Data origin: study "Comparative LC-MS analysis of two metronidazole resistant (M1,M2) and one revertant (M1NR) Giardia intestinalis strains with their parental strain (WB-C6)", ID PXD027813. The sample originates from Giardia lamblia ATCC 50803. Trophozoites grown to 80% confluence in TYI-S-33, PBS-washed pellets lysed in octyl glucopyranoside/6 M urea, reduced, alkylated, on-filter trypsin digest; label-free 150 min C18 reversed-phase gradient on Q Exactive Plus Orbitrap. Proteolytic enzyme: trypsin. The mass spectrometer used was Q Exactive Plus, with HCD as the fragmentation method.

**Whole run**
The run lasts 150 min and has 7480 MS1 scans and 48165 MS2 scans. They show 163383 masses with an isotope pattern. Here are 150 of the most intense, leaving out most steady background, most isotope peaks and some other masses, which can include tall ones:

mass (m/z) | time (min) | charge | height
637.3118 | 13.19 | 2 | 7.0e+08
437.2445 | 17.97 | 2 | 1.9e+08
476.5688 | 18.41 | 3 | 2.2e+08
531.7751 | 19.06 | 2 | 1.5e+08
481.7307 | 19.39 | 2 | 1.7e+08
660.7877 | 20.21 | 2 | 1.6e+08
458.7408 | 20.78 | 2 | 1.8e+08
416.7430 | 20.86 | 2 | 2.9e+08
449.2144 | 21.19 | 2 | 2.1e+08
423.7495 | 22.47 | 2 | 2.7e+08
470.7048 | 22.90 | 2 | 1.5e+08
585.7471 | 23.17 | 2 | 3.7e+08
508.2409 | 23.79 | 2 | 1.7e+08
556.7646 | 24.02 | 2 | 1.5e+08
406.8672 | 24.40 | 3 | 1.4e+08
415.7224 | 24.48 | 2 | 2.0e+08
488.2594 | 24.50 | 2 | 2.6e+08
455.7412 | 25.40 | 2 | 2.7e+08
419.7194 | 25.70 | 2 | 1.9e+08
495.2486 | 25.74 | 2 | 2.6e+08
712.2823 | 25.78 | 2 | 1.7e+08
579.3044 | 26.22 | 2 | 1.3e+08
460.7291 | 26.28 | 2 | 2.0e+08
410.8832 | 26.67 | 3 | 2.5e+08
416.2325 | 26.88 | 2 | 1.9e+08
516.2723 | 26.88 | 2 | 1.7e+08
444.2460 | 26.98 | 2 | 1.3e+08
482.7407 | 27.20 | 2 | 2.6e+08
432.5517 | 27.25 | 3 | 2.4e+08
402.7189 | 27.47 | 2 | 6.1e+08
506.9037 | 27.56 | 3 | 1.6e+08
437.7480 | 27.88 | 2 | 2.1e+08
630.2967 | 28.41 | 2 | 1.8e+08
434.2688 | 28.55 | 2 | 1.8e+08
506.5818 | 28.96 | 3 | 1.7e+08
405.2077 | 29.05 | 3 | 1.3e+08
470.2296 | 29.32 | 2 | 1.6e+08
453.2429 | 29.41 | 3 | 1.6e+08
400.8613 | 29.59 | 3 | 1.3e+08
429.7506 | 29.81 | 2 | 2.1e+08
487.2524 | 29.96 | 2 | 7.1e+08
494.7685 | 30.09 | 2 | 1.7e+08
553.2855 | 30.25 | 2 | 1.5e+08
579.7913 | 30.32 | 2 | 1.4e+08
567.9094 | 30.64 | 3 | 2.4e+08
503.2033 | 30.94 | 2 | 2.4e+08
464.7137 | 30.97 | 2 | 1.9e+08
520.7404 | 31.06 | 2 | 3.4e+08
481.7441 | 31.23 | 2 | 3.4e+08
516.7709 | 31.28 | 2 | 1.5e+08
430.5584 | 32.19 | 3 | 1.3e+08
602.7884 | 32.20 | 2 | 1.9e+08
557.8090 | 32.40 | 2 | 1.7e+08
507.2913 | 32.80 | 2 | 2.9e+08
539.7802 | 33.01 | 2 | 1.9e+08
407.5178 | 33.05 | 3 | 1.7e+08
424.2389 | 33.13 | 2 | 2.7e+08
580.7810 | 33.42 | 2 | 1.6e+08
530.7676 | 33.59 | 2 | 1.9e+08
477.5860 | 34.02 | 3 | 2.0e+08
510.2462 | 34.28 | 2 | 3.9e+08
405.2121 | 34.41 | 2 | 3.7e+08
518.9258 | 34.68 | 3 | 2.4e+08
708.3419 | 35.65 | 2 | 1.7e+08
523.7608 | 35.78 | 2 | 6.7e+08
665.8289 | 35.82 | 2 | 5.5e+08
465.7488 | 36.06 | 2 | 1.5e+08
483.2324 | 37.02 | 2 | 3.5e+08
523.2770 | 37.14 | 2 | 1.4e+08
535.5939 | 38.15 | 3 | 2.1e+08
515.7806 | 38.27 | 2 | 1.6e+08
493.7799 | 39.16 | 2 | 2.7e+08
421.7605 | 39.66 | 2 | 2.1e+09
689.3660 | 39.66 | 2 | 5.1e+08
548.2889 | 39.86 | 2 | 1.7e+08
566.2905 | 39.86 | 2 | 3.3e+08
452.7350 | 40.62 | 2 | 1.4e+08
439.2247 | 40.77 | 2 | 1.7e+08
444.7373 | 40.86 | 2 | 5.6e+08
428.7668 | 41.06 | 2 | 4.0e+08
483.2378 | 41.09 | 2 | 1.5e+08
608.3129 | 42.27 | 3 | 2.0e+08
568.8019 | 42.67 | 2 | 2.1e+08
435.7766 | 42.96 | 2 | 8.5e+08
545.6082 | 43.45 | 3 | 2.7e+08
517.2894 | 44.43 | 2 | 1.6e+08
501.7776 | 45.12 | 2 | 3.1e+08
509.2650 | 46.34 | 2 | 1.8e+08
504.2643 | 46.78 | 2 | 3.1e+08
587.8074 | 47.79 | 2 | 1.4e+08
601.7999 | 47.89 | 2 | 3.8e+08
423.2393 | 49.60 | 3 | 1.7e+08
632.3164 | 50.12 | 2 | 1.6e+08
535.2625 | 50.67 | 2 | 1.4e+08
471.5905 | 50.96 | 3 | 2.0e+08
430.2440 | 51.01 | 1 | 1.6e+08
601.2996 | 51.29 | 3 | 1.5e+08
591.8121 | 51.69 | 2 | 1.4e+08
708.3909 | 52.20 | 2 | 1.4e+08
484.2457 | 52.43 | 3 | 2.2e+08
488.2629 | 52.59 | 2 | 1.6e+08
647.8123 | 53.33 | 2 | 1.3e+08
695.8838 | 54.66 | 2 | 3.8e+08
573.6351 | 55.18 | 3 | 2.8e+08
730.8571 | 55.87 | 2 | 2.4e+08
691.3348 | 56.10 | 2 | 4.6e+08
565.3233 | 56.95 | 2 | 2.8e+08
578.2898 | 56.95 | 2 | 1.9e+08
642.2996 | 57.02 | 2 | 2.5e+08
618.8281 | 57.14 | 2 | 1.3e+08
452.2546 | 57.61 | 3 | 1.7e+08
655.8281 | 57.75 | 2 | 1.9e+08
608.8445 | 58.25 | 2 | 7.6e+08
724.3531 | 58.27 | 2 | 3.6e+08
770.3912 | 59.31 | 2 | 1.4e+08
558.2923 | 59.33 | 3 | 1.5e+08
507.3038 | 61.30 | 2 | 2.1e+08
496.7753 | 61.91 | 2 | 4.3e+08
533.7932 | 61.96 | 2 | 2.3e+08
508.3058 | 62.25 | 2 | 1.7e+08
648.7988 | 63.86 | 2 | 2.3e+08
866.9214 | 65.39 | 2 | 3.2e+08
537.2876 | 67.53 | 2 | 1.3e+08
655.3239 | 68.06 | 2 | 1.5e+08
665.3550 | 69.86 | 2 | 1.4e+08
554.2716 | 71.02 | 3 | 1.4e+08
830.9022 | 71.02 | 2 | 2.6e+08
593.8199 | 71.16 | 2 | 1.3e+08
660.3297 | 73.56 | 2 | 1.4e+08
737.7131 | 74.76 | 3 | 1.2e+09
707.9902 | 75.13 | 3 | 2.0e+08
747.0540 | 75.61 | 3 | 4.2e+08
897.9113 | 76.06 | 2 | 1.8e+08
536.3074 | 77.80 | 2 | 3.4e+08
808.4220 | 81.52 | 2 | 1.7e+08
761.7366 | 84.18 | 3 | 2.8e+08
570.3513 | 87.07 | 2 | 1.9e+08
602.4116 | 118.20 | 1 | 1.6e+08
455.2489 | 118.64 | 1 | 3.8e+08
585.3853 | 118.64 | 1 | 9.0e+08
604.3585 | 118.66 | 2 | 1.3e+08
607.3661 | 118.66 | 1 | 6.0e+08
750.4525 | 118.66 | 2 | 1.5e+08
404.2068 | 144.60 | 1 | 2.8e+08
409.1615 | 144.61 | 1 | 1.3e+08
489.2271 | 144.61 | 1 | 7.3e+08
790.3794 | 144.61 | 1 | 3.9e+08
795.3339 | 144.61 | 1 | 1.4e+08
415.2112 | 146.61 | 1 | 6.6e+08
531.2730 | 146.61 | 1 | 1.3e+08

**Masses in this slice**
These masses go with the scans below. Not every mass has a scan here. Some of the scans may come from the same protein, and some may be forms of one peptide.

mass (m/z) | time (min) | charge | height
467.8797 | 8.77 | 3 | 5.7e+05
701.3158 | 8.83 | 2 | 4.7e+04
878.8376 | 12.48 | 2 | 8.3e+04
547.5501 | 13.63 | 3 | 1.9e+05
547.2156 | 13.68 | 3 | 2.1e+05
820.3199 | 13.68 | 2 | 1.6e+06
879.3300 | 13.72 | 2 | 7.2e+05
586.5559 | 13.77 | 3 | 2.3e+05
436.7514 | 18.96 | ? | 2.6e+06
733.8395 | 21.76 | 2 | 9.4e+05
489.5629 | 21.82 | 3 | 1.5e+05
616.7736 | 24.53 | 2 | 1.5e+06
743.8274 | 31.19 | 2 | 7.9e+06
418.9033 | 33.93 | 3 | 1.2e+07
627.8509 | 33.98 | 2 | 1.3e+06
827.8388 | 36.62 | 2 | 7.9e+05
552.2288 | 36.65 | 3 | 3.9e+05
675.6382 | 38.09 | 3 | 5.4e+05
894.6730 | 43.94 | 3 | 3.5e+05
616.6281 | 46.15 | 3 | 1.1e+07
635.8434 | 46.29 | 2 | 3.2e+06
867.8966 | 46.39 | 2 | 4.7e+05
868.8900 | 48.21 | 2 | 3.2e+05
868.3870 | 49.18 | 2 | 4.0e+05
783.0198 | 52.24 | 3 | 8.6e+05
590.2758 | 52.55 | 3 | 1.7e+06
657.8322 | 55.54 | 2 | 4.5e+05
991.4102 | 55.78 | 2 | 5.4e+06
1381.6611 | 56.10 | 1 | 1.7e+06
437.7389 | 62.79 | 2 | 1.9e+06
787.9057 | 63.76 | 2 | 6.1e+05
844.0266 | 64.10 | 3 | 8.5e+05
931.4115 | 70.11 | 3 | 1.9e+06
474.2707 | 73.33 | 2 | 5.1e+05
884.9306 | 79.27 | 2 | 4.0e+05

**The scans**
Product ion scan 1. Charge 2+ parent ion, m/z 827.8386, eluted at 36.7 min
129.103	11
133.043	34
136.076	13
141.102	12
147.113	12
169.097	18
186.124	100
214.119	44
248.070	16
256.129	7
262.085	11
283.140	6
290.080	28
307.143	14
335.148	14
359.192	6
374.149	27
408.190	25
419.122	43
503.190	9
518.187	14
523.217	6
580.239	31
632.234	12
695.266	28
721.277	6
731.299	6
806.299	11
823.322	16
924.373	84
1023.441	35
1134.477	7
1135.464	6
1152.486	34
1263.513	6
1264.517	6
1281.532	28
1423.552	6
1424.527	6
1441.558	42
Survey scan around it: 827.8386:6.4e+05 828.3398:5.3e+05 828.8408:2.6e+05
Peak identities: 147.11: y1+; 307.14: y2+; 408.19: y3+; 523.22: y4+; 580.24: y5+; 695.27: y6+; 823.32: y7+; 924.37: y8+; 1023.44: y9+; 1152.49: y10+; 1281.53: y11+; 1441.56: y12+; 721.28: y12++; 214.12: b2+; 374.15: b3+; 503.19: b4+; 632.23: b5+; 731.30: b6+; 129.10: y1-H2O+; 806.30: y7-NH3+; 1134.48: y10-H2O+; 1135.46: y10-NH3+; 1263.51: y11-H2O+; 1423.55: y12-H2O+; 1424.53: y12-NH3+; 186.12: a2+; 262.09: internal-TC(+57.02); 290.08: internal-C(+57.02)E; 419.12: internal-C(+57.02)EE; 518.19: internal-VC(+57.02)EE; 133.04: immonium C(cam); 1264.52: y11-H2O+ isotope
Putative IDs:
1. NVC(+57.02)EEVTQDGDTC(+57.02)K, probability 99%
Protein: VSP (GL50803_00137617, A8BEU2)

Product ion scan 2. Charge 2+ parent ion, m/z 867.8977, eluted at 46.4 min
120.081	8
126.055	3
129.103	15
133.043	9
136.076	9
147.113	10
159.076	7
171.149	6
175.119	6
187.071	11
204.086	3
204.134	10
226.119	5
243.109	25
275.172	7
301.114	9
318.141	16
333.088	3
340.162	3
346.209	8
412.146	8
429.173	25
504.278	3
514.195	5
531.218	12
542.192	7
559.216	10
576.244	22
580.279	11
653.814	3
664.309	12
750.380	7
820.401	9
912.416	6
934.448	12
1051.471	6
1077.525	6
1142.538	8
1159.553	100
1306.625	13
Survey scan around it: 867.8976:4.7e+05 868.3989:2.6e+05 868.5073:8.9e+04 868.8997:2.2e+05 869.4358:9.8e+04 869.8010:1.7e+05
Peak identities: 147.11: y1+; 204.13: y2+; 275.17: y3+; 346.21: y4+; 504.28: y6+; 664.31: y7+; 820.40: y9+; 934.45: y10+; 1159.55: y12+; 580.28: y12++; 1306.63: y13+; 653.81: y13++; 187.07: b2+; 301.11: b3+; 429.17: b4+; 576.24: b5+; 129.10: y1-H2O+; 412.15: b4-NH3+; 559.22: b5-NH3+; 159.08: a2+; 226.12: internal-PQ; 243.11: internal-NQ; 340.16: internal-PQN; 120.08: immonium F; 133.04: immonium C(cam)
Putative IDs:
1. DANQFPQNGVC(+57.02)SAAAGK, probability 99%
Protein: VSP (GL50803_00137617, A8BEU2)

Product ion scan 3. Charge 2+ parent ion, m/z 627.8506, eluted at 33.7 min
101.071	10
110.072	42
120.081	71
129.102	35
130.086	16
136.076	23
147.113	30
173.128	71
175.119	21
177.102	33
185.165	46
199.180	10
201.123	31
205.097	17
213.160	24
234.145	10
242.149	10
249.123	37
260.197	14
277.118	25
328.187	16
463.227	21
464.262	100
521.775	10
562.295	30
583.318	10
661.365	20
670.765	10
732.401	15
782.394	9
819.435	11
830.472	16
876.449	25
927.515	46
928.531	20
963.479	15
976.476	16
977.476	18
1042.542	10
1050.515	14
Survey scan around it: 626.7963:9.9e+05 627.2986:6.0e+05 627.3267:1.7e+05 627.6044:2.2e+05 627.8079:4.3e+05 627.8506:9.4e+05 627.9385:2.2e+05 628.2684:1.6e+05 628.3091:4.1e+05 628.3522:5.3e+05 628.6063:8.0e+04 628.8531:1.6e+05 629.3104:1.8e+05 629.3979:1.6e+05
Peak identities: 147.11: y1+; 260.20: y2+; 927.52: y8+; 464.26: y8++; 1042.54: y9+; 521.78: y9++; 213.16: b2+; 328.19: b3+; 129.10: y1-H2O+; 130.09: y1-NH3+; 185.17: a2+
Putative IDs:
1. VLDNDIPEVIK, probability 90%
Protein: Uncharacterized protein (GL50803_00137748, A8B2T3)

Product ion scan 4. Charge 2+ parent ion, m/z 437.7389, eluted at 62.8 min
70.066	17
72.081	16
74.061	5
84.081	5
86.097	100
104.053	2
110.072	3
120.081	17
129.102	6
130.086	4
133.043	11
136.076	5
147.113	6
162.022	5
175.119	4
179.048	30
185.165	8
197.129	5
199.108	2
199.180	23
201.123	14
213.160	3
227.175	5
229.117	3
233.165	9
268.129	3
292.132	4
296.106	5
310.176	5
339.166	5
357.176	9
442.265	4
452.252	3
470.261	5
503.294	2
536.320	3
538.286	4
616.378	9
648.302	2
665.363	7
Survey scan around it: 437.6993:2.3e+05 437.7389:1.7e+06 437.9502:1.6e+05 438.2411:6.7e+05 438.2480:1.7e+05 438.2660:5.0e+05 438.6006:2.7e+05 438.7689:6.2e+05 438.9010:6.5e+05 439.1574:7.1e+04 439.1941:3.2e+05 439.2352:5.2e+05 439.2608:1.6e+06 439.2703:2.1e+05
Peak identities: no ion series assigned
Putative IDs: not identified

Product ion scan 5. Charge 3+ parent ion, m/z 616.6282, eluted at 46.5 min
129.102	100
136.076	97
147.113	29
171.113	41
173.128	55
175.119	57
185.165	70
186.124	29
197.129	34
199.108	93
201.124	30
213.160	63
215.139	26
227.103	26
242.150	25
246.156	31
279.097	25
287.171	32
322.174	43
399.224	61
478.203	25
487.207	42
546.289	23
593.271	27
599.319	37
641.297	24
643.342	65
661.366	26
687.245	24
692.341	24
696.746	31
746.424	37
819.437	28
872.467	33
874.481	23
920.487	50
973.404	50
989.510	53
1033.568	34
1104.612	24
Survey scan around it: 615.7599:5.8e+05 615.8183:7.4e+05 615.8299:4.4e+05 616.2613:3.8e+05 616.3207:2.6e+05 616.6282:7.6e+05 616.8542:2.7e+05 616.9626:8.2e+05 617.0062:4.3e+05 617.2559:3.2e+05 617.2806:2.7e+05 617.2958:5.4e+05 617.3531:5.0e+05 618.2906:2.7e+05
Peak identities: no ion series assigned
Putative IDs: not identified

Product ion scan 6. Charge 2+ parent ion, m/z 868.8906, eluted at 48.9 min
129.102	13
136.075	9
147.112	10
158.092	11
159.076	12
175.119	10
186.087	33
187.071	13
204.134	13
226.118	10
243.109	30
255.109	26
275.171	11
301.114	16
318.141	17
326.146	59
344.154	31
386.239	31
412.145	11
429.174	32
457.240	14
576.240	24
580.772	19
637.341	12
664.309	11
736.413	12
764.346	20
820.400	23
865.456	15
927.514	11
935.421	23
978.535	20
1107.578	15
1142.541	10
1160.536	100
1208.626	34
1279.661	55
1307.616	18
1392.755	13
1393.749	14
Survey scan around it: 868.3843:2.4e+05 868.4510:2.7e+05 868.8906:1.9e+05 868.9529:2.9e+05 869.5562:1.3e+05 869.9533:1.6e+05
Peak identities: 147.11: y1+; 204.13: y2+; 275.17: y3+; 664.31: y7+; 820.40: y9+; 935.42: y10+; 1160.54: y12+; 580.77: y12++; 1307.62: y13+; 187.07: b2+; 301.11: b3+; 429.17: b4+; 576.24: b5+; 129.10: y1-H2O+; 412.15: b4-NH3+; 159.08: a2+; 158.09: internal-AN-CO; 186.09: internal-AN; 226.12: internal-PQ; 243.11: internal-NQ
Putative IDs:
1. DANQFPQN(+0.98)GVC(+57.02)SAAAGK via the M+1 peak, probability 90%
Protein: VSP (GL50803_00137617, A8BEU2)

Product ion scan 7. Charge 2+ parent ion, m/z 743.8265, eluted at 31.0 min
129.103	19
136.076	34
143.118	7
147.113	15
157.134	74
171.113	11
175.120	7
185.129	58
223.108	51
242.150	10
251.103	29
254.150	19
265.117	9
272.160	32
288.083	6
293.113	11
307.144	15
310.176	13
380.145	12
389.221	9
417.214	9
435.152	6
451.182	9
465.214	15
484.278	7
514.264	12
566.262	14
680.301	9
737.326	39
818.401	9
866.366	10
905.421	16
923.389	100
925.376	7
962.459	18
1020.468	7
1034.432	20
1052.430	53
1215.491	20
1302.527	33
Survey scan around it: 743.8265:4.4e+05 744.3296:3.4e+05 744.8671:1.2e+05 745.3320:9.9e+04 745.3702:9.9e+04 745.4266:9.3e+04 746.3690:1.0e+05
Peak identities: 147.11: y1+; 307.14: y2+; 465.21: y4+; 566.26: y5+; 680.30: y6+; 737.33: y7+; 866.37: y8+; 923.39: y9+; 1052.43: y10+; 1215.49: y11+; 1302.53: y12+; 185.13: b2+; 272.16: b3+; 129.10: y1-H2O+; 254.15: b3-H2O+; 417.21: b4-H2O+; 157.13: a2+; 223.11: internal-SY-CO; 251.10: internal-SY; 265.12: internal-YE-CO; 293.11: internal-YE; 380.15: internal-SYE; 136.08: immonium Y
Putative IDs:
1. ALSYEGEGNTGTC(+57.02)K, probability 99%
Protein: VSP (GL50803_00137617, A8BEU2)

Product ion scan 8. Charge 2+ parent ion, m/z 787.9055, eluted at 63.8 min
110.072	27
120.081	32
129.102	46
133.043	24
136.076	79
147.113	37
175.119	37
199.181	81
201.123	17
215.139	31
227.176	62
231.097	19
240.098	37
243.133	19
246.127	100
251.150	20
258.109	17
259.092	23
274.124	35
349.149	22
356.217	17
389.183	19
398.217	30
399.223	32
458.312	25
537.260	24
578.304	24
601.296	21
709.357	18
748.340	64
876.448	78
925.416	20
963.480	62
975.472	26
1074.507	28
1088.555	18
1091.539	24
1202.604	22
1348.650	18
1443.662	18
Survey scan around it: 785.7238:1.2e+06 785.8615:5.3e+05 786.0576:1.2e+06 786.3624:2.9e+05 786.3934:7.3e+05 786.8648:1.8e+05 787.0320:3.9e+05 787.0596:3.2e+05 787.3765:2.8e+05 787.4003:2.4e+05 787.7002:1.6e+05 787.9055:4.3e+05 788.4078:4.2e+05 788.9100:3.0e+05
Peak identities: 147.11: y1+; 876.45: y7+; 963.48: y8+; 1091.54: y9+; 1348.65: y11+; 227.18: b2+; 356.22: b3+; 129.10: y1-H2O+; 1074.51: y9-NH3+; 601.30: y10-H2O++; 199.18: a2+; 120.08: immonium F
Putative IDs:
1. LLEQQSPEFNLEK, probability 99%
Protein: Uncharacterized protein (GL50803_00103878, A8BC97)

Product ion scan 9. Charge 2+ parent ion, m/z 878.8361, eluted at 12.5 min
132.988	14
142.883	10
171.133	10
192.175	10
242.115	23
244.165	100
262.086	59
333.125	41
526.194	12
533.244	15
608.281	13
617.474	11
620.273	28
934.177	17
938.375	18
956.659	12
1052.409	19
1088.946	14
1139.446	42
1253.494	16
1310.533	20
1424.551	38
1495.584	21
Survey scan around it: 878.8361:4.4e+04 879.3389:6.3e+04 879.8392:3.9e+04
Peak identities: 244.17: y2+; 533.24: y4+; 620.27: y5+; 938.38: y8+; 1052.41: y9+; 1139.45: y10+; 1253.49: y11+; 1310.53: y12+; 1424.55: y13+; 1495.58: y14+; 262.09: b2+; 333.13: b3+
Putative IDs:
1. TC(+57.02)ANGNSNGC(+57.02)TSC(+57.02)EPK, probability 99%
Protein: VSP (GL50803_00137617, A8BEU2)

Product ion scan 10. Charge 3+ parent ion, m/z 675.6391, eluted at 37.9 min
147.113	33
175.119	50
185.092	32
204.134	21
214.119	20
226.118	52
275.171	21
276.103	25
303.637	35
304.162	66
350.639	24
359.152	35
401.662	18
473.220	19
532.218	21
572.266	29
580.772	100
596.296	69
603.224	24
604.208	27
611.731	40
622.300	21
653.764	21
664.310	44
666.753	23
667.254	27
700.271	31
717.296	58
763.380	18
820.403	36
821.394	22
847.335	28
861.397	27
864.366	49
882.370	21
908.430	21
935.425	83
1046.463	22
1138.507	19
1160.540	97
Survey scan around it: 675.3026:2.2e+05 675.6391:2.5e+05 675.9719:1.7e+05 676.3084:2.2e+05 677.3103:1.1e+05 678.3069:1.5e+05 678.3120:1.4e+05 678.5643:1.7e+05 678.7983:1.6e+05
Peak identities: 147.11: y1+; 204.13: y2+; 275.17: y3+; 664.31: y7+; 763.38: y8+; 820.40: y9+; 935.43: y10+; 1160.54: y12+; 580.77: y12++; 717.30: b6+; 359.15: b6++; 864.37: b7+; 1046.46: y11-NH3+; 572.27: y12-NH3++; 700.27: b6-NH3+; 350.64: b6-NH3++; 847.34: b7-NH3+; 214.12: internal-AAA; 226.12: internal-PQ
Putative IDs:
1. C(+57.02)KDANQFPQN(+0.98)GVC(+57.02)SAAAGK via the M+1 peak, probability 90%
Protein: VSP (GL50803_00137617, A8BEU2)

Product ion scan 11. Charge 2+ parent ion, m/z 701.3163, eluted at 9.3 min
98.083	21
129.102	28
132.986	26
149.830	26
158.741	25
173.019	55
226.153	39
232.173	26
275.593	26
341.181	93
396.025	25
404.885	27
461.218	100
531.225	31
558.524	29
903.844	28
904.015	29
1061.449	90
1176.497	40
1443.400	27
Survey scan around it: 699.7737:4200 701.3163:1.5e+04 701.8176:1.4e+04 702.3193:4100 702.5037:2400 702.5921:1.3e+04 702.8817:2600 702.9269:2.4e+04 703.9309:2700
Peak identities: 461.22: y4+; 1061.45: y9+; 531.23: y9++; 1176.50: y10+; 226.15: b2+; 341.18: b3+; 129.10: y1-H2O+
Putative IDs:
1. KPDPQC(+57.02)NTPGC(+57.02)K, probability 90%
Protein: VSP (GL50803_00137617, A8BEU2)

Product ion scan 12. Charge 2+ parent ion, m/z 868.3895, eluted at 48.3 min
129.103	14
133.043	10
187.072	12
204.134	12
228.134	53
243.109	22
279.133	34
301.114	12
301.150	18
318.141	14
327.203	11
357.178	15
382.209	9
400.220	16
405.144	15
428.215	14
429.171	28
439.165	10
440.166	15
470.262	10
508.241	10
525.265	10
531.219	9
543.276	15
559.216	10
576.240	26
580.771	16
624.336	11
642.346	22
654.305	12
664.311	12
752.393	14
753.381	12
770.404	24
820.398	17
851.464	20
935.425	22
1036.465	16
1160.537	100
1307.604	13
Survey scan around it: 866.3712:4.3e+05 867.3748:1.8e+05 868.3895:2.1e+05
Against scan 2, this peptide measures about 0.98 Da heavier. Recurring here: that scan's b2+, b3+, b4+, b5+, y2+, y7+ and y9+. Moved by the same mass, divided by the ion's charge: scan 2's y10+ to 935.43, y12+ to 1160.54, y12++ to 580.77, y13+ to 1307.60, y13++ to 654.31.
Peak identities: 204.13: y2+; 664.31: y7+; 820.40: y9+; 935.43: y10+; 1160.54: y12+; 580.77: y12++; 1307.60: y13+; 654.31: y13++; 187.07: b2+; 301.11: b3+; 429.17: b4+; 576.24: b5+; 129.10: y1-H2O+; 400.22: y5-NH3+; 559.22: b5-NH3+; 243.11: internal-NQ; 301.15: internal-SAAA; 133.04: immonium C(cam)
Putative IDs:
1. DANQFPQN(+0.98)GVC(+57.02)SAAAGK, probability 99%
Protein: VSP (GL50803_00137617, A8BEU2)

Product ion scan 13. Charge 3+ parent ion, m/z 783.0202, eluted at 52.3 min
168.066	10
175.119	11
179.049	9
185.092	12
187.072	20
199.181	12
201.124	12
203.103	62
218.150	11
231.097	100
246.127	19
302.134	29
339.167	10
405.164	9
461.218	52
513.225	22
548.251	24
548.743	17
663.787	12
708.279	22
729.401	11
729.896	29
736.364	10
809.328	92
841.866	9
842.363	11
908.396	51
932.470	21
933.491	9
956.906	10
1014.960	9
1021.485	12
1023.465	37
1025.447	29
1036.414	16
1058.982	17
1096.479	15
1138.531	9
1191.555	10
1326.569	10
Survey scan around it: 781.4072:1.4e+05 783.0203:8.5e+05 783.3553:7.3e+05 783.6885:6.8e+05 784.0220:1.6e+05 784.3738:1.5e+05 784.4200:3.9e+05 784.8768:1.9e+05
Peak identities: 461.22: y4+; 548.25: y5+; 708.28: y6+; 809.33: y7+; 405.16: y7++; 908.40: y8+; 1021.49: y9+; 1023.47: y18++; 1058.98: y19++; 231.10: b2+; 302.13: b3+; 1326.57: b12+; 663.79: b12++; 203.10: a2+; 185.09: internal-SP; 201.12: internal-VT
Putative IDs:
1. TEAPGYHLNNNDLVTC(+57.02)SPGC(+57.02)K, probability 90%
Protein: VSP (GL50803_00137617, A8BEU2)

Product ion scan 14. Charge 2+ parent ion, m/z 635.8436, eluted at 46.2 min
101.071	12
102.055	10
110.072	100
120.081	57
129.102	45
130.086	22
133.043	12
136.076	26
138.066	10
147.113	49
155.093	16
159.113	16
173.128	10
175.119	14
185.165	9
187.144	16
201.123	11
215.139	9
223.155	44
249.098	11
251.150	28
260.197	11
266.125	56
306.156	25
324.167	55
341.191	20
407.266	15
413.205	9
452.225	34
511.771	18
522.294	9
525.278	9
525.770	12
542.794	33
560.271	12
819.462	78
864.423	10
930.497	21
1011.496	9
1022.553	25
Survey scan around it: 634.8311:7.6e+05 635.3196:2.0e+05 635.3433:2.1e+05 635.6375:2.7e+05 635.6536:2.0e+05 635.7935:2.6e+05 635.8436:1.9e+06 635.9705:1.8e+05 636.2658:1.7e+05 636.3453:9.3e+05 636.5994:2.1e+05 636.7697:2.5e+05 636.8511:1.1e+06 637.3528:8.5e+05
Peak identities: 147.11: y1+; 260.20: y2+; 407.27: y3+; 522.29: y4+; 201.12: b2+; 864.42: b7+; 1011.50: b8+; 129.10: y1-H2O+; 130.09: y1-NH3+; 173.13: a2+; 120.08: immonium F; 136.08: immonium Y
Putative IDs:
1. LSKAYWDFIK, probability 80%
Protein: Uncharacterized protein (GL50803_0035341, A8BAV7), if the peptide is right

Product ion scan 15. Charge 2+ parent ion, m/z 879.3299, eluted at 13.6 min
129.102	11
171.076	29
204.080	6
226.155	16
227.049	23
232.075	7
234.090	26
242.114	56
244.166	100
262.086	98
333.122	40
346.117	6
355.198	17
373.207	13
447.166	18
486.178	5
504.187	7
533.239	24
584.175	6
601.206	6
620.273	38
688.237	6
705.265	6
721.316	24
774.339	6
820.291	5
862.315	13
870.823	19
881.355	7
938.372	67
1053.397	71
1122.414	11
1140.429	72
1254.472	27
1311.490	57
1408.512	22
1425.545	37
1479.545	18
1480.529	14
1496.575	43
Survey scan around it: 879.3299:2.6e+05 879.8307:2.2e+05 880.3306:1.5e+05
Compared with scan 9, the neutral mass is about 0.99 Da heavier. Shared peaks include scan 9's b2+, b3+, y2+, y4+, y5+ and y8+. Moved by the same mass: that scan's y9+ to 1053.40, y10+ to 1140.43, y11+ to 1254.47, y13+ to 1425.55, y14+ to 1496.58.
Peak identities: 244.17: y2+; 373.21: y3+; 533.24: y4+; 620.27: y5+; 721.32: y6+; 881.36: y7+; 938.37: y8+; 1053.40: y9+; 1140.43: y10+; 1254.47: y11+; 1311.49: y12+; 1425.55: y13+; 1496.58: y14+; 262.09: b2+; 333.12: b3+; 447.17: b4+; 504.19: b5+; 705.27: b7+; 820.29: b8+; 129.10: y1-H2O+; 226.16: y2-H2O+; 355.20: y3-H2O+; 1122.41: y10-H2O+; 1408.51: y13-NH3+; 1479.55: y14-NH3+; 486.18: b5-H2O+; 601.21: b6-NH3+; 688.24: b7-NH3+; 234.09: a2+; 870.82: parent-NH3++; 204.08: internal-C(+57.02)A-CO; 232.08: internal-C(+57.02)A; 346.12: internal-C(+57.02)AN
Putative IDs:
1. TC(+57.02)ANGNSN(+0.98)GC(+57.02)TSC(+57.02)EPK, probability 99%
Protein: VSP (GL50803_00137617, A8BEU2)

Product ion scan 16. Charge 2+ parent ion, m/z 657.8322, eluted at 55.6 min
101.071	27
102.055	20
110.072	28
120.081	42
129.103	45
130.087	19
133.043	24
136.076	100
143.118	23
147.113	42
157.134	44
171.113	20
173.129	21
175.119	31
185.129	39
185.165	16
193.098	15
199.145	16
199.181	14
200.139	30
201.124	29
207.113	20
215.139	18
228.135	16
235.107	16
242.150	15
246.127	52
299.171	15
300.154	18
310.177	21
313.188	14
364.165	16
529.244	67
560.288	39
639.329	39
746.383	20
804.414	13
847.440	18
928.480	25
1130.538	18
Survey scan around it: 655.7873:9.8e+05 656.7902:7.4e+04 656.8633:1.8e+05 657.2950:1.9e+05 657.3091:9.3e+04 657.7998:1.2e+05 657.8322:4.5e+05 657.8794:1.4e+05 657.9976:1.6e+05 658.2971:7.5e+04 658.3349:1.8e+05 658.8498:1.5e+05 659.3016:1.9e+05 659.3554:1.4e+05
Peak identities: 147.11: y1+; 310.18: y2+; 928.48: y8+; 1130.54: y10+; 185.13: b2+; 300.15: b3+; 129.10: y1-H2O+; 130.09: y1-NH3+; 157.13: a2+; 136.08: immonium Y
Putative IDs:
1. LADSPSYSALYK, probability 90%
Protein: Uncharacterized protein (GL50803_00103878, A8BC97)

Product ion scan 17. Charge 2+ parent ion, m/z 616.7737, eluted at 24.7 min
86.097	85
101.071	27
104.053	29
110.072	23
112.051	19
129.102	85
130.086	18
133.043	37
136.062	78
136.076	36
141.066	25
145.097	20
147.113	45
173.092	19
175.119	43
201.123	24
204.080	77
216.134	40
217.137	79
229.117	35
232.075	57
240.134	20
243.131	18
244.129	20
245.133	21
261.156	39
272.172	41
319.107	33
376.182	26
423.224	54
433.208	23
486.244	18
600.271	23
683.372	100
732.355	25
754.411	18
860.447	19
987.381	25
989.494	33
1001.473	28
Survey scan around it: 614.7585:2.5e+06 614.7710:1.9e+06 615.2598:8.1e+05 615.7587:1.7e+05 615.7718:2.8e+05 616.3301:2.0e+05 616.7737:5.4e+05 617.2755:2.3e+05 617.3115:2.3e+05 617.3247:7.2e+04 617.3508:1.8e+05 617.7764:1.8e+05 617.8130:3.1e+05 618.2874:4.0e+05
Peak identities: 147.11: y1+; 376.18: y3+; 683.37: y6+; 754.41: y7+; 1001.47: y9+; 232.08: b2+; 319.11: b3+; 129.10: y1-H2O+; 130.09: y1-NH3+; 244.13: y2-H2O+; 133.04: a1+; 204.08: a2+; 86.10: immonium L/I
Putative IDs:
1. C(+57.02)ASC(+57.02)APPLNDK, probability 98%
Protein: VSP (GL50803_00137617, A8BEU2)

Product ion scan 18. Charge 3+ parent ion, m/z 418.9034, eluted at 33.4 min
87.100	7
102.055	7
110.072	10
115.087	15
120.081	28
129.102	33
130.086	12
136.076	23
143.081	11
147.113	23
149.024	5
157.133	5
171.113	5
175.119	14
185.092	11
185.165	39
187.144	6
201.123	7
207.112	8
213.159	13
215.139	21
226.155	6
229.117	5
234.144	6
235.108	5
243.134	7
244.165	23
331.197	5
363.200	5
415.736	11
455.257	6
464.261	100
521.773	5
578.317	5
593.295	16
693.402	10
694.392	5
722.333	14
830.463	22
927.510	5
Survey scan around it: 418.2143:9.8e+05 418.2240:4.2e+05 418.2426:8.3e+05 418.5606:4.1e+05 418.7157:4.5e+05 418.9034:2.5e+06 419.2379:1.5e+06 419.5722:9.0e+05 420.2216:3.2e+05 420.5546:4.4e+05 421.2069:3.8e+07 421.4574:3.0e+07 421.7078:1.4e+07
The same neutral mass as scan 3, in a different charge state and at about the same time. The peaks in common include that scan's b2+, y1+, y8+, y8++ and y9++.
Peak identities: 147.11: y1+; 927.51: y8+; 464.26: y8++; 521.77: y9++; 578.32: y10++; 213.16: b2+; 129.10: y1-H2O+; 130.09: y1-NH3+; 455.26: y8-H2O++; 185.17: a2+; 102.06: immonium E
Putative IDs:
1. VLDNDIPEVIK, probability 90%
Protein: Uncharacterized protein (GL50803_00137748, A8B2T3)

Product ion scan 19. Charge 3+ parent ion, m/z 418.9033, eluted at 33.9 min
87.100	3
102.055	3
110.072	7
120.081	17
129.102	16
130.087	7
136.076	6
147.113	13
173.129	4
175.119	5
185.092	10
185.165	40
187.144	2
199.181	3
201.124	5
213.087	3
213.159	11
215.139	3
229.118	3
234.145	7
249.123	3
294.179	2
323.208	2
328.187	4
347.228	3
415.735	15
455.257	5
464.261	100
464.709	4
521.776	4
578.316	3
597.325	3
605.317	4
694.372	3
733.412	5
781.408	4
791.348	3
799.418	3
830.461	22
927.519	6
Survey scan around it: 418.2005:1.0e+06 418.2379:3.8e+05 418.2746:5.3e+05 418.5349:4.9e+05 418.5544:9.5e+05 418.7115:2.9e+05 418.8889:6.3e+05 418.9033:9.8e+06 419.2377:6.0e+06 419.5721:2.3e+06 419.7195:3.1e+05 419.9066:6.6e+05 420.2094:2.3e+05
Same precursor as scan 18. The peaks in common include that scan's b2+, y1+, y8+, y8++, y9++ and y10++.
Peak identities: 147.11: y1+; 927.52: y8+; 464.26: y8++; 521.78: y9++; 578.32: y10++; 213.16: b2+; 328.19: b3+; 129.10: y1-H2O+; 130.09: y1-NH3+; 455.26: y8-H2O++; 185.17: a2+; 201.12: internal-LD-CO; 229.12: internal-LD; 102.06: immonium E
Putative IDs:
1. VLDNDIPEVIK, probability 90%
Protein: Uncharacterized protein (GL50803_00137748, A8B2T3)

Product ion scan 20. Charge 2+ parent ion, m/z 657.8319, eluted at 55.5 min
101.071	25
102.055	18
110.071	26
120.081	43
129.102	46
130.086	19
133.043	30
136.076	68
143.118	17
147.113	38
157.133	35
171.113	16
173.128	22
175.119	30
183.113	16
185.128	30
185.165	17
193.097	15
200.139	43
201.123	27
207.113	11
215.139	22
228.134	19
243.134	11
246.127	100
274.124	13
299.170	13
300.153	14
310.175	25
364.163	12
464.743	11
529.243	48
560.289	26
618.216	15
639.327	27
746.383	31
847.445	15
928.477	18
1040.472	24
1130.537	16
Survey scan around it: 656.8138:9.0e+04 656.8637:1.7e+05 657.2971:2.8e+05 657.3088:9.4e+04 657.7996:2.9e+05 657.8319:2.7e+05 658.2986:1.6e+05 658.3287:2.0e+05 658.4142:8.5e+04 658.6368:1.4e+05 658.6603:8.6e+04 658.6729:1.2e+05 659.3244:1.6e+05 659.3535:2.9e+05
The same precursor as scan 16 and at about the same time. Shared peaks include scan 16's b2+, b3+, y1+, y2+, y8+ and y10+.
Peak identities: 147.11: y1+; 310.18: y2+; 928.48: y8+; 464.74: y8++; 1130.54: y10+; 185.13: b2+; 300.15: b3+; 129.10: y1-H2O+; 130.09: y1-NH3+; 157.13: a2+; 136.08: immonium Y
Putative IDs:
1. LADSPSYSALYK, probability 90%
Protein: Uncharacterized protein (GL50803_00103878, A8BC97)

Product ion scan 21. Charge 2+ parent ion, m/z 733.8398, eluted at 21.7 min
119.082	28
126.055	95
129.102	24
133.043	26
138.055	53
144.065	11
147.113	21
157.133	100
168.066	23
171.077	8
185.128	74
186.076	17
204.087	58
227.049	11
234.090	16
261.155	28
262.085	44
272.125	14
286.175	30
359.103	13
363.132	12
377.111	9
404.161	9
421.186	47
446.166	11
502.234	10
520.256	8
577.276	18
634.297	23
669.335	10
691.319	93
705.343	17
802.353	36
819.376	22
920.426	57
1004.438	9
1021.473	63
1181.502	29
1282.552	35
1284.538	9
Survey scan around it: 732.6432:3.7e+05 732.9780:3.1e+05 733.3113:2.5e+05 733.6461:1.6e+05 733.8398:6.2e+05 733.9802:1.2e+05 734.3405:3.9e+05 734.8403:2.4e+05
Peak identities: 147.11: y1+; 261.16: y2+; 421.19: y3+; 520.26: y4+; 577.28: y5+; 634.30: y6+; 691.32: y7+; 819.38: y8+; 920.43: y9+; 1021.47: y10+; 1181.50: y11+; 1282.55: y12+; 185.13: b2+; 286.18: b3+; 129.10: y1-H2O+; 404.16: y3-NH3+; 802.35: y8-NH3+; 1004.44: y10-NH3+; 502.23: y10-H2O++; 157.13: a2+; 234.09: internal-TC(+57.02)-CO; 262.09: internal-TC(+57.02); 363.13: internal-TC(+57.02)T; 133.04: immonium C(cam)
Putative IDs:
1. AITC(+57.02)TTQGGGVC(+57.02)NK, probability 99%
Protein: VSP (GL50803_00137617, A8BEU2)

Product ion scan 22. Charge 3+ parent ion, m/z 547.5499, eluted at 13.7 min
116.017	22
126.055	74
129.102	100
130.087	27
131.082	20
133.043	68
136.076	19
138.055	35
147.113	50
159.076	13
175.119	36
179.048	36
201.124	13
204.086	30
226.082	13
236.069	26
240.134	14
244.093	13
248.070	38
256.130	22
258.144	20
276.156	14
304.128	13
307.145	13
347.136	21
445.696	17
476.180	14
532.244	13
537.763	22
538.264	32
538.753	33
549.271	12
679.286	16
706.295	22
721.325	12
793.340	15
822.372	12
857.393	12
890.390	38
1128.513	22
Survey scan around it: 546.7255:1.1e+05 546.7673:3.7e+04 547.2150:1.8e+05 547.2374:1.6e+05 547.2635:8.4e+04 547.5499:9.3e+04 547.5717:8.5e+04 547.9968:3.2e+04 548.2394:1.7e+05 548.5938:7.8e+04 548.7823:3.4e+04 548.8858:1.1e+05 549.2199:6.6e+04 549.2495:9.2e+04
Peak identities: 147.11: y1+; 276.16: y2+; 706.30: y6+; 793.34: y7+; 890.39: y8+; 445.70: y8++; 248.07: b2+; 347.14: b3+; 476.18: b4+; 129.10: y1-H2O+; 130.09: y1-NH3+; 258.14: y2-H2O+; 133.04: immonium C(cam)
Putative IDs:
1. SC(+57.02)VENC(+57.02)PSNSNDEK via the M+1 peak, probability 99%
Protein: VSP (GL50803_00137617, A8BEU2)

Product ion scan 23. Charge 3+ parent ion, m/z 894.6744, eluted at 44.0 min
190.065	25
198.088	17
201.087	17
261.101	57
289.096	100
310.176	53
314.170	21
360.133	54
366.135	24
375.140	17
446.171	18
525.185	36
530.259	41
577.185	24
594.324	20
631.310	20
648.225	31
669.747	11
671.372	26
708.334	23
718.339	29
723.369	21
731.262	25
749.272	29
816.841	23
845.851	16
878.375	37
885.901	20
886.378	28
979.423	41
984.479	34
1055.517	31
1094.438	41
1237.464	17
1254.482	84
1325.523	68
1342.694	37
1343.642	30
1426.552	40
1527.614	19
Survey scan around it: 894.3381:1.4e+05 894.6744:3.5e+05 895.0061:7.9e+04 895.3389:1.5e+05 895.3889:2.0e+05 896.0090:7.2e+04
Peak identities: 310.18: y2+; 530.26: y4+; 631.31: y5+; 718.34: y6+; 878.38: y7+; 979.42: y8+; 1094.44: y9+; 1254.48: y10+; 1325.52: y11+; 1426.55: y12+; 1527.61: y13+; 1237.46: y10-NH3+
Putative IDs:
1. C(+57.02)ATGC(+57.02)VTC(+57.02)TGSTTAC(+57.02)DTC(+57.02)STGYYK, probability 90%
Protein: Variant-specific surface protein (DHA2_150444, V6TBQ2)
Further peaks fit a co-eluting peptide: VGC(+57.02)EC(+57.02)QANFEFDGKK, 2+, precursor 894.89. Ions: 446.17: b4+; 594.32: y5+; 723.37: y6+; 984.48: y8+; 1055.52: y9+

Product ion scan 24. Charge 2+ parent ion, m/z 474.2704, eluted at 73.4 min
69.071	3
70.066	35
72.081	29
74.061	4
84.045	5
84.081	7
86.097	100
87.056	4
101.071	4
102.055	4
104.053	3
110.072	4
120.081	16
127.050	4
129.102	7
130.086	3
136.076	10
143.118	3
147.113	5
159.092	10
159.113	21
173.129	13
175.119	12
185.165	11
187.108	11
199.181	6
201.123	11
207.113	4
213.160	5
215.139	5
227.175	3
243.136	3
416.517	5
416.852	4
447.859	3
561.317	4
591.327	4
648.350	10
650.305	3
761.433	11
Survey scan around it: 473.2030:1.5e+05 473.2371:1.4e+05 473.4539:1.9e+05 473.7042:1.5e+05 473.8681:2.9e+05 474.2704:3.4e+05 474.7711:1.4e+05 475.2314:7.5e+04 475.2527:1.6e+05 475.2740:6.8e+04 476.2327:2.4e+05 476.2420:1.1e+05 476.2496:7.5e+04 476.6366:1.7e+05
Peak identities: 175.12: y1+; 561.32: y4+; 648.35: y5+; 761.43: y6+; 187.11: b2+; 159.11: a2+; 173.13: internal-LS-CO; 185.17: internal-VL-CO; 199.18: internal-LL-CO; 201.12: internal-LS; 213.16: internal-VL; 227.18: internal-LL; 72.08: immonium V; 86.10: immonium L/I
Putative IDs:
1. SVLSLLC(+57.02)R, probability 99%
Protein: Uncharacterized protein (GL50803_00103878, A8BC97)

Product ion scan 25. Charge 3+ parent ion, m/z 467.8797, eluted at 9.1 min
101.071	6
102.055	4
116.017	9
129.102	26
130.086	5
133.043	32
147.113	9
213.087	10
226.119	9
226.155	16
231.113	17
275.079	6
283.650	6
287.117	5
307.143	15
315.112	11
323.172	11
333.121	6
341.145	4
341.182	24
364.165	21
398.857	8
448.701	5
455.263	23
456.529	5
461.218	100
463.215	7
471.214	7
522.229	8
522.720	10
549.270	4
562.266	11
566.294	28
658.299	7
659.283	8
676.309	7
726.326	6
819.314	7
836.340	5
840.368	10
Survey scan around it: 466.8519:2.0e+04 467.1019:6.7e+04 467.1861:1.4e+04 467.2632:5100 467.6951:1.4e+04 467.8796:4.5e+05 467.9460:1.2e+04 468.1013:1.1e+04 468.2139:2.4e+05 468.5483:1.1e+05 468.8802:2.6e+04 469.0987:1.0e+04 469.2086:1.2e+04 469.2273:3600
Same neutral mass as scan 11, at another charge and at about the same time. The peaks in common include that scan's b2+, b3+ and y4+.
Peak identities: 147.11: y1+; 307.14: y2+; 364.17: y3+; 461.22: y4+; 231.11: y4++; 562.27: y5+; 676.31: y6+; 836.34: y7+; 226.16: b2+; 341.18: b3+; 566.29: b5+; 283.65: b5++; 726.33: b6+; 840.37: b7+; 471.21: b8++; 129.10: y1-H2O+; 130.09: y1-NH3+; 658.30: y6-H2O+; 659.28: y6-NH3+; 819.31: y7-NH3+; 522.23: y9-H2O++; 522.72: y9-NH3++; 323.17: b3-H2O+; 549.27: b5-NH3+; 213.09: internal-PD; 226.12: internal-PQ; 275.08: internal-C(+57.02)N; 315.11: internal-PGC(+57.02); 341.15: internal-DPQ; 101.07: immonium Q; 133.04: immonium C(cam)
Putative IDs:
1. KPDPQC(+57.02)NTPGC(+57.02)K, probability 99%
Protein: VSP (GL50803_00137617, A8BEU2)

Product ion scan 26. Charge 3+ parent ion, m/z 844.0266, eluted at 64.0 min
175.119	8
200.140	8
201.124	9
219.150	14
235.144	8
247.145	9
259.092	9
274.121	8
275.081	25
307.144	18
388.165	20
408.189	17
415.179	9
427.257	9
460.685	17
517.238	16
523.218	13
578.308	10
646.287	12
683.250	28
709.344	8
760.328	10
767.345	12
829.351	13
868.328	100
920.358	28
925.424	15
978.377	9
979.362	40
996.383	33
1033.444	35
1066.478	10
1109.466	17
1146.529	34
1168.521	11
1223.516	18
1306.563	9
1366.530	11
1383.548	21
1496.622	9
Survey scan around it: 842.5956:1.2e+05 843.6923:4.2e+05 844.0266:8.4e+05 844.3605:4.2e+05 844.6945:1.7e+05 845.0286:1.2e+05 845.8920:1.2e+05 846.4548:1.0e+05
Peak identities: 307.14: y2+; 408.19: y3+; 523.22: y4+; 683.25: y5+; 868.33: y7+; 996.38: y8+; 1109.47: y9+; 1223.52: y10+; 1383.55: y11+; 1496.62: y12+; 517.24: b4+; 646.29: b5+; 760.33: b6+; 920.36: b7+; 460.69: b7++; 1033.44: b8+; 1146.53: b9+; 1306.56: b10+; 767.35: b12++; 978.38: y8-H2O+; 979.36: y8-NH3+; 1366.53: y11-NH3+; 274.12: internal-C(+57.02)L; 275.08: internal-NC(+57.02); 388.17: internal-NC(+57.02)L
Putative IDs:
1. KC(+57.02)EVENC(+57.02)LLC(+57.02)NLQGQC(+57.02)DTC(+57.02)K via the M+1 peak, probability 99%
Protein: VSP (GL50803_00137617, A8BEU2)

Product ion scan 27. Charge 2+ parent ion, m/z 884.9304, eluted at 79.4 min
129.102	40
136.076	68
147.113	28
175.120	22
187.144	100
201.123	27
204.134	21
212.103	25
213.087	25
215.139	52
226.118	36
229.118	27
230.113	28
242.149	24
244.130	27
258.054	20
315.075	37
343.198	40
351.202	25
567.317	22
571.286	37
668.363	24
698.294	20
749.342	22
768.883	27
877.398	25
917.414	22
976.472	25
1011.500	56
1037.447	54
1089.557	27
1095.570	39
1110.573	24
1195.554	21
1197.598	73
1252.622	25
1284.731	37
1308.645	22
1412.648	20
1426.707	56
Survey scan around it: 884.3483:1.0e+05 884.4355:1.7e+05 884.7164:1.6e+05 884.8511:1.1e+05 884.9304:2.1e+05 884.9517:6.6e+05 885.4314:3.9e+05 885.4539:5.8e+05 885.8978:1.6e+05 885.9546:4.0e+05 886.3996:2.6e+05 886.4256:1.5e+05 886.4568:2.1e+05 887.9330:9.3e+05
Peak identities: 147.11: y1+; 749.34: y7+; 877.40: y8+; 976.47: y9+; 1089.56: y10+; 1252.62: y11+; 1412.65: y12+; 244.13: b3+; 129.10: y1-H2O+; 226.12: b3-H2O+; 136.08: immonium Y
Putative IDs:
1. GSVLC(+57.02)YLVQSGENTNK, probability 99%
Protein: VSP (GL50803_00137617, A8BEU2)

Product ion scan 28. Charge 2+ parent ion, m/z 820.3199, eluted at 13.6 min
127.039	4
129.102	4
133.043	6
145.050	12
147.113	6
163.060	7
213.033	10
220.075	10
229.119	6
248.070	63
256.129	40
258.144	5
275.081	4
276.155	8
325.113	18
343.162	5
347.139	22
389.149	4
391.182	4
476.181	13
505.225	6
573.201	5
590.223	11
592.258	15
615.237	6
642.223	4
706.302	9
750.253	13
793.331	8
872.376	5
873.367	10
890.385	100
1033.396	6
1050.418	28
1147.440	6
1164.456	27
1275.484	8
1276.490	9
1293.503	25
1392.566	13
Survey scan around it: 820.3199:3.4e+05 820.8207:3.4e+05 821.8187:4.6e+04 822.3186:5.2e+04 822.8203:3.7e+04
Peak identities: 147.11: y1+; 276.16: y2+; 391.18: y3+; 505.23: y4+; 592.26: y5+; 706.30: y6+; 793.33: y7+; 890.39: y8+; 1050.42: y9+; 1164.46: y10+; 1293.50: y11+; 1392.57: y12+; 248.07: b2+; 347.14: b3+; 476.18: b4+; 590.22: b5+; 750.25: b6+; 129.10: y1-H2O+; 258.14: y2-H2O+; 872.38: y8-H2O+; 1033.40: y9-NH3+; 1147.44: y10-NH3+; 1275.48: y11-H2O+; 573.20: b5-NH3+; 220.08: a2+; 229.12: internal-VE; 275.08: internal-NC(+57.02); 343.16: internal-VEN; 389.15: internal-C(+57.02)VE; 615.24: internal-PSNSND; 133.04: immonium C(cam); 1276.49: y11-H2O+ isotope
Putative IDs:
1. SC(+57.02)VENC(+57.02)PSNSNDEK, probability 99%
Protein: VSP (GL50803_00137617, A8BEU2)

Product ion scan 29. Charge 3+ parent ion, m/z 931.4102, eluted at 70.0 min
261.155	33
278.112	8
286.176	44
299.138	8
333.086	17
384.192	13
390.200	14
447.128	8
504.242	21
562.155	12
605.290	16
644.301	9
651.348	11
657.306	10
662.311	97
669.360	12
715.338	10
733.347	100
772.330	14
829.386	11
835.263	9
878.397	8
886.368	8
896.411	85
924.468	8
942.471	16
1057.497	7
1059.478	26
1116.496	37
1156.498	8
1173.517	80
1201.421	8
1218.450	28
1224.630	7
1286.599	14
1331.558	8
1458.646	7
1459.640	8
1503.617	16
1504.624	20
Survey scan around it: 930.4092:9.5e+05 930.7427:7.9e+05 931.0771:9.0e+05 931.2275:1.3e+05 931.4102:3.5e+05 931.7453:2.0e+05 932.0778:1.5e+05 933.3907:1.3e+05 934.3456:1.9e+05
Peak identities: 261.16: y3+; 390.20: y4+; 504.24: y5+; 605.29: y6+; 662.31: y7+; 733.35: y8+; 896.41: y9+; 1059.48: y10+; 1116.50: y11+; 1173.52: y12+; 1286.60: y13+; 1458.65: y15+; 286.18: b3+; 669.36: b7+; 829.39: b8+; 942.47: b9+; 1057.50: b10+; 1503.62: b14+; 644.30: y7-H2O+; 715.34: y8-H2O+; 878.40: y9-H2O+; 1156.50: y12-NH3+; 651.35: b7-H2O+; 924.47: b9-H2O+; 278.11: internal-GGY; 333.09: internal-C(+57.02)GD; 447.13: internal-DNC(+57.02)G; 657.31: internal-PTGQC(+57.02)I; 1459.64: y15+ isotope; 1504.62: b14+ isotope
Putative IDs:
1. ALTPTGQC(+57.02)IDNC(+57.02)GDLGGYYAGTNEGGK via the M+3 peak, probability 98%
Protein: VSP (GL50803_00137617, A8BEU2)

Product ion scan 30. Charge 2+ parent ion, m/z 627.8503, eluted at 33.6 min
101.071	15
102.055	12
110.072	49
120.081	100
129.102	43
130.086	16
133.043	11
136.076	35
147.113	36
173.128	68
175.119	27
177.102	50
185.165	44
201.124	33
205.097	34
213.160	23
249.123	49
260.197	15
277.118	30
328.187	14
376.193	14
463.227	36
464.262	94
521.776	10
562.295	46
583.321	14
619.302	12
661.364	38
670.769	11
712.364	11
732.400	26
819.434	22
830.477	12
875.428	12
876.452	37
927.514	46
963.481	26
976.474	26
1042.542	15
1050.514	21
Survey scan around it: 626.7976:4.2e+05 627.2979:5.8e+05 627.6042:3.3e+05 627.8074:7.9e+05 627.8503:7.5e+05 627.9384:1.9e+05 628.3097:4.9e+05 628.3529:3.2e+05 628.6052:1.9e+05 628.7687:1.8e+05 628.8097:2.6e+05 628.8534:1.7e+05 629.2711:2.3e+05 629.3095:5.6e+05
The same precursor as scan 3 and at about the same time. The peaks in common include that scan's b2+, b3+, y1+, y2+, y8+, y8++, y9+ and y9++.
Peak identities: 147.11: y1+; 260.20: y2+; 927.51: y8+; 464.26: y8++; 1042.54: y9+; 521.78: y9++; 213.16: b2+; 328.19: b3+; 129.10: y1-H2O+; 130.09: y1-NH3+; 185.17: a2+; 102.06: immonium E
Putative IDs:
1. VLDNDIPEVIK, probability 90%
Protein: Uncharacterized protein (GL50803_00137748, A8B2T3)

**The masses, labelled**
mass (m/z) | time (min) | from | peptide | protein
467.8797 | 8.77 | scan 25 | KPDPQC(+57.02)NTPGC(+57.02)K | VSP (A8BEU2)
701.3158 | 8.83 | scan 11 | KPDPQC(+57.02)NTPGC(+57.02)K | VSP (A8BEU2)
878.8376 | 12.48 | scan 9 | TC(+57.02)ANGNSNGC(+57.02)TSC(+57.02)EPK | VSP (A8BEU2)
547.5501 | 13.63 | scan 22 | SC(+57.02)VENC(+57.02)PSNSNDEK via the M+1 peak | VSP (A8BEU2)
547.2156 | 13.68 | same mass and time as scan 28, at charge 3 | SC(+57.02)VENC(+57.02)PSNSNDEK | VSP (A8BEU2)
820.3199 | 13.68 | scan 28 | SC(+57.02)VENC(+57.02)PSNSNDEK | VSP (A8BEU2)
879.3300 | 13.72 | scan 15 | TC(+57.02)ANGNSN(+0.98)GC(+57.02)TSC(+57.02)EPK | VSP (A8BEU2)
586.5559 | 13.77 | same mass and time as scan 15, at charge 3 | TC(+57.02)ANGNSN(+0.98)GC(+57.02)TSC(+57.02)EPK | VSP (A8BEU2)
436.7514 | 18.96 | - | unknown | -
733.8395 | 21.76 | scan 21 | AITC(+57.02)TTQGGGVC(+57.02)NK | VSP (A8BEU2)
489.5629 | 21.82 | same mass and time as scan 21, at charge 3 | AITC(+57.02)TTQGGGVC(+57.02)NK | VSP (A8BEU2)
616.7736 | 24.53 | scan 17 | C(+57.02)ASC(+57.02)APPLNDK | VSP (A8BEU2)
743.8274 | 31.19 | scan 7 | ALSYEGEGNTGTC(+57.02)K | VSP (A8BEU2)
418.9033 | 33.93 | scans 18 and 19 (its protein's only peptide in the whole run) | VLDNDIPEVIK | Uncharacterized protein (A8B2T3) (rests on one peptide)
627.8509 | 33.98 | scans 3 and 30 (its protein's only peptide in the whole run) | VLDNDIPEVIK | Uncharacterized protein (A8B2T3) (rests on one peptide)
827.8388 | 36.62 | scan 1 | NVC(+57.02)EEVTQDGDTC(+57.02)K | VSP (A8BEU2)
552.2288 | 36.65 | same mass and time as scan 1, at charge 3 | NVC(+57.02)EEVTQDGDTC(+57.02)K | VSP (A8BEU2)
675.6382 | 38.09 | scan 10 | C(+57.02)KDANQFPQN(+0.98)GVC(+57.02)SAAAGK via the M+1 peak | VSP (A8BEU2)
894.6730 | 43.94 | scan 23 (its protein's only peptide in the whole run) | C(+57.02)ATGC(+57.02)VTC(+57.02)TGSTTAC(+57.02)DTC(+57.02)STGYYK | Variant-specific surface protein (V6TBQ2) (rests on one peptide)
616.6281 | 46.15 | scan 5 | unknown | -
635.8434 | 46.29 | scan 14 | LSKAYWDFIK (uncertain) | Uncharacterized protein (A8BAV7), if the peptide is right
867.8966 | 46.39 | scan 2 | DANQFPQNGVC(+57.02)SAAAGK | VSP (A8BEU2)
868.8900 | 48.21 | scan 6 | DANQFPQN(+0.98)GVC(+57.02)SAAAGK via the M+1 peak | VSP (A8BEU2)
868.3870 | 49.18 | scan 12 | DANQFPQN(+0.98)GVC(+57.02)SAAAGK | VSP (A8BEU2)
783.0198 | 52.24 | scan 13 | TEAPGYHLNNNDLVTC(+57.02)SPGC(+57.02)K | VSP (A8BEU2)
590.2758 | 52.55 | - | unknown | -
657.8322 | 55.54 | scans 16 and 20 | LADSPSYSALYK | Uncharacterized protein (A8BC97)
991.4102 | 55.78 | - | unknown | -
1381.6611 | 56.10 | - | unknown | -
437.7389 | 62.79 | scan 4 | unknown | -
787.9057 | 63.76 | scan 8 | LLEQQSPEFNLEK | Uncharacterized protein (A8BC97)
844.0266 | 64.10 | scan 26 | KC(+57.02)EVENC(+57.02)LLC(+57.02)NLQGQC(+57.02)DTC(+57.02)K via the M+1 peak | VSP (A8BEU2)
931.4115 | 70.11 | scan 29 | ALTPTGQC(+57.02)IDNC(+57.02)GDLGGYYAGTNEGGK via the M+3 peak | VSP (A8BEU2)
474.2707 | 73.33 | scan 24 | SVLSLLC(+57.02)R | Uncharacterized protein (A8BC97)
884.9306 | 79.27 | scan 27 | GSVLC(+57.02)YLVQSGENTNK | VSP (A8BEU2)

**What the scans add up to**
- Scans 1, 2, 6, 7, 9, 10, 11, 12, 13, 15, 17, 21, 22, 25, 26, 27, 28 and 29: 13 peptides of VSP (GL50803_00137617, A8BEU2). These scans cover residues 321-334, 357-368, 388-414, 419-438, 457-472, 474-487, 513-545, 567-601 and 672-698 of its 734 residues.
- Scans 8, 16, 20 and 24: 3 peptides of Uncharacterized protein (GL50803_00103878, A8BC97). These scans cover residues 1435-1446, 1995-2002 and 2069-2081 of its 2745 residues.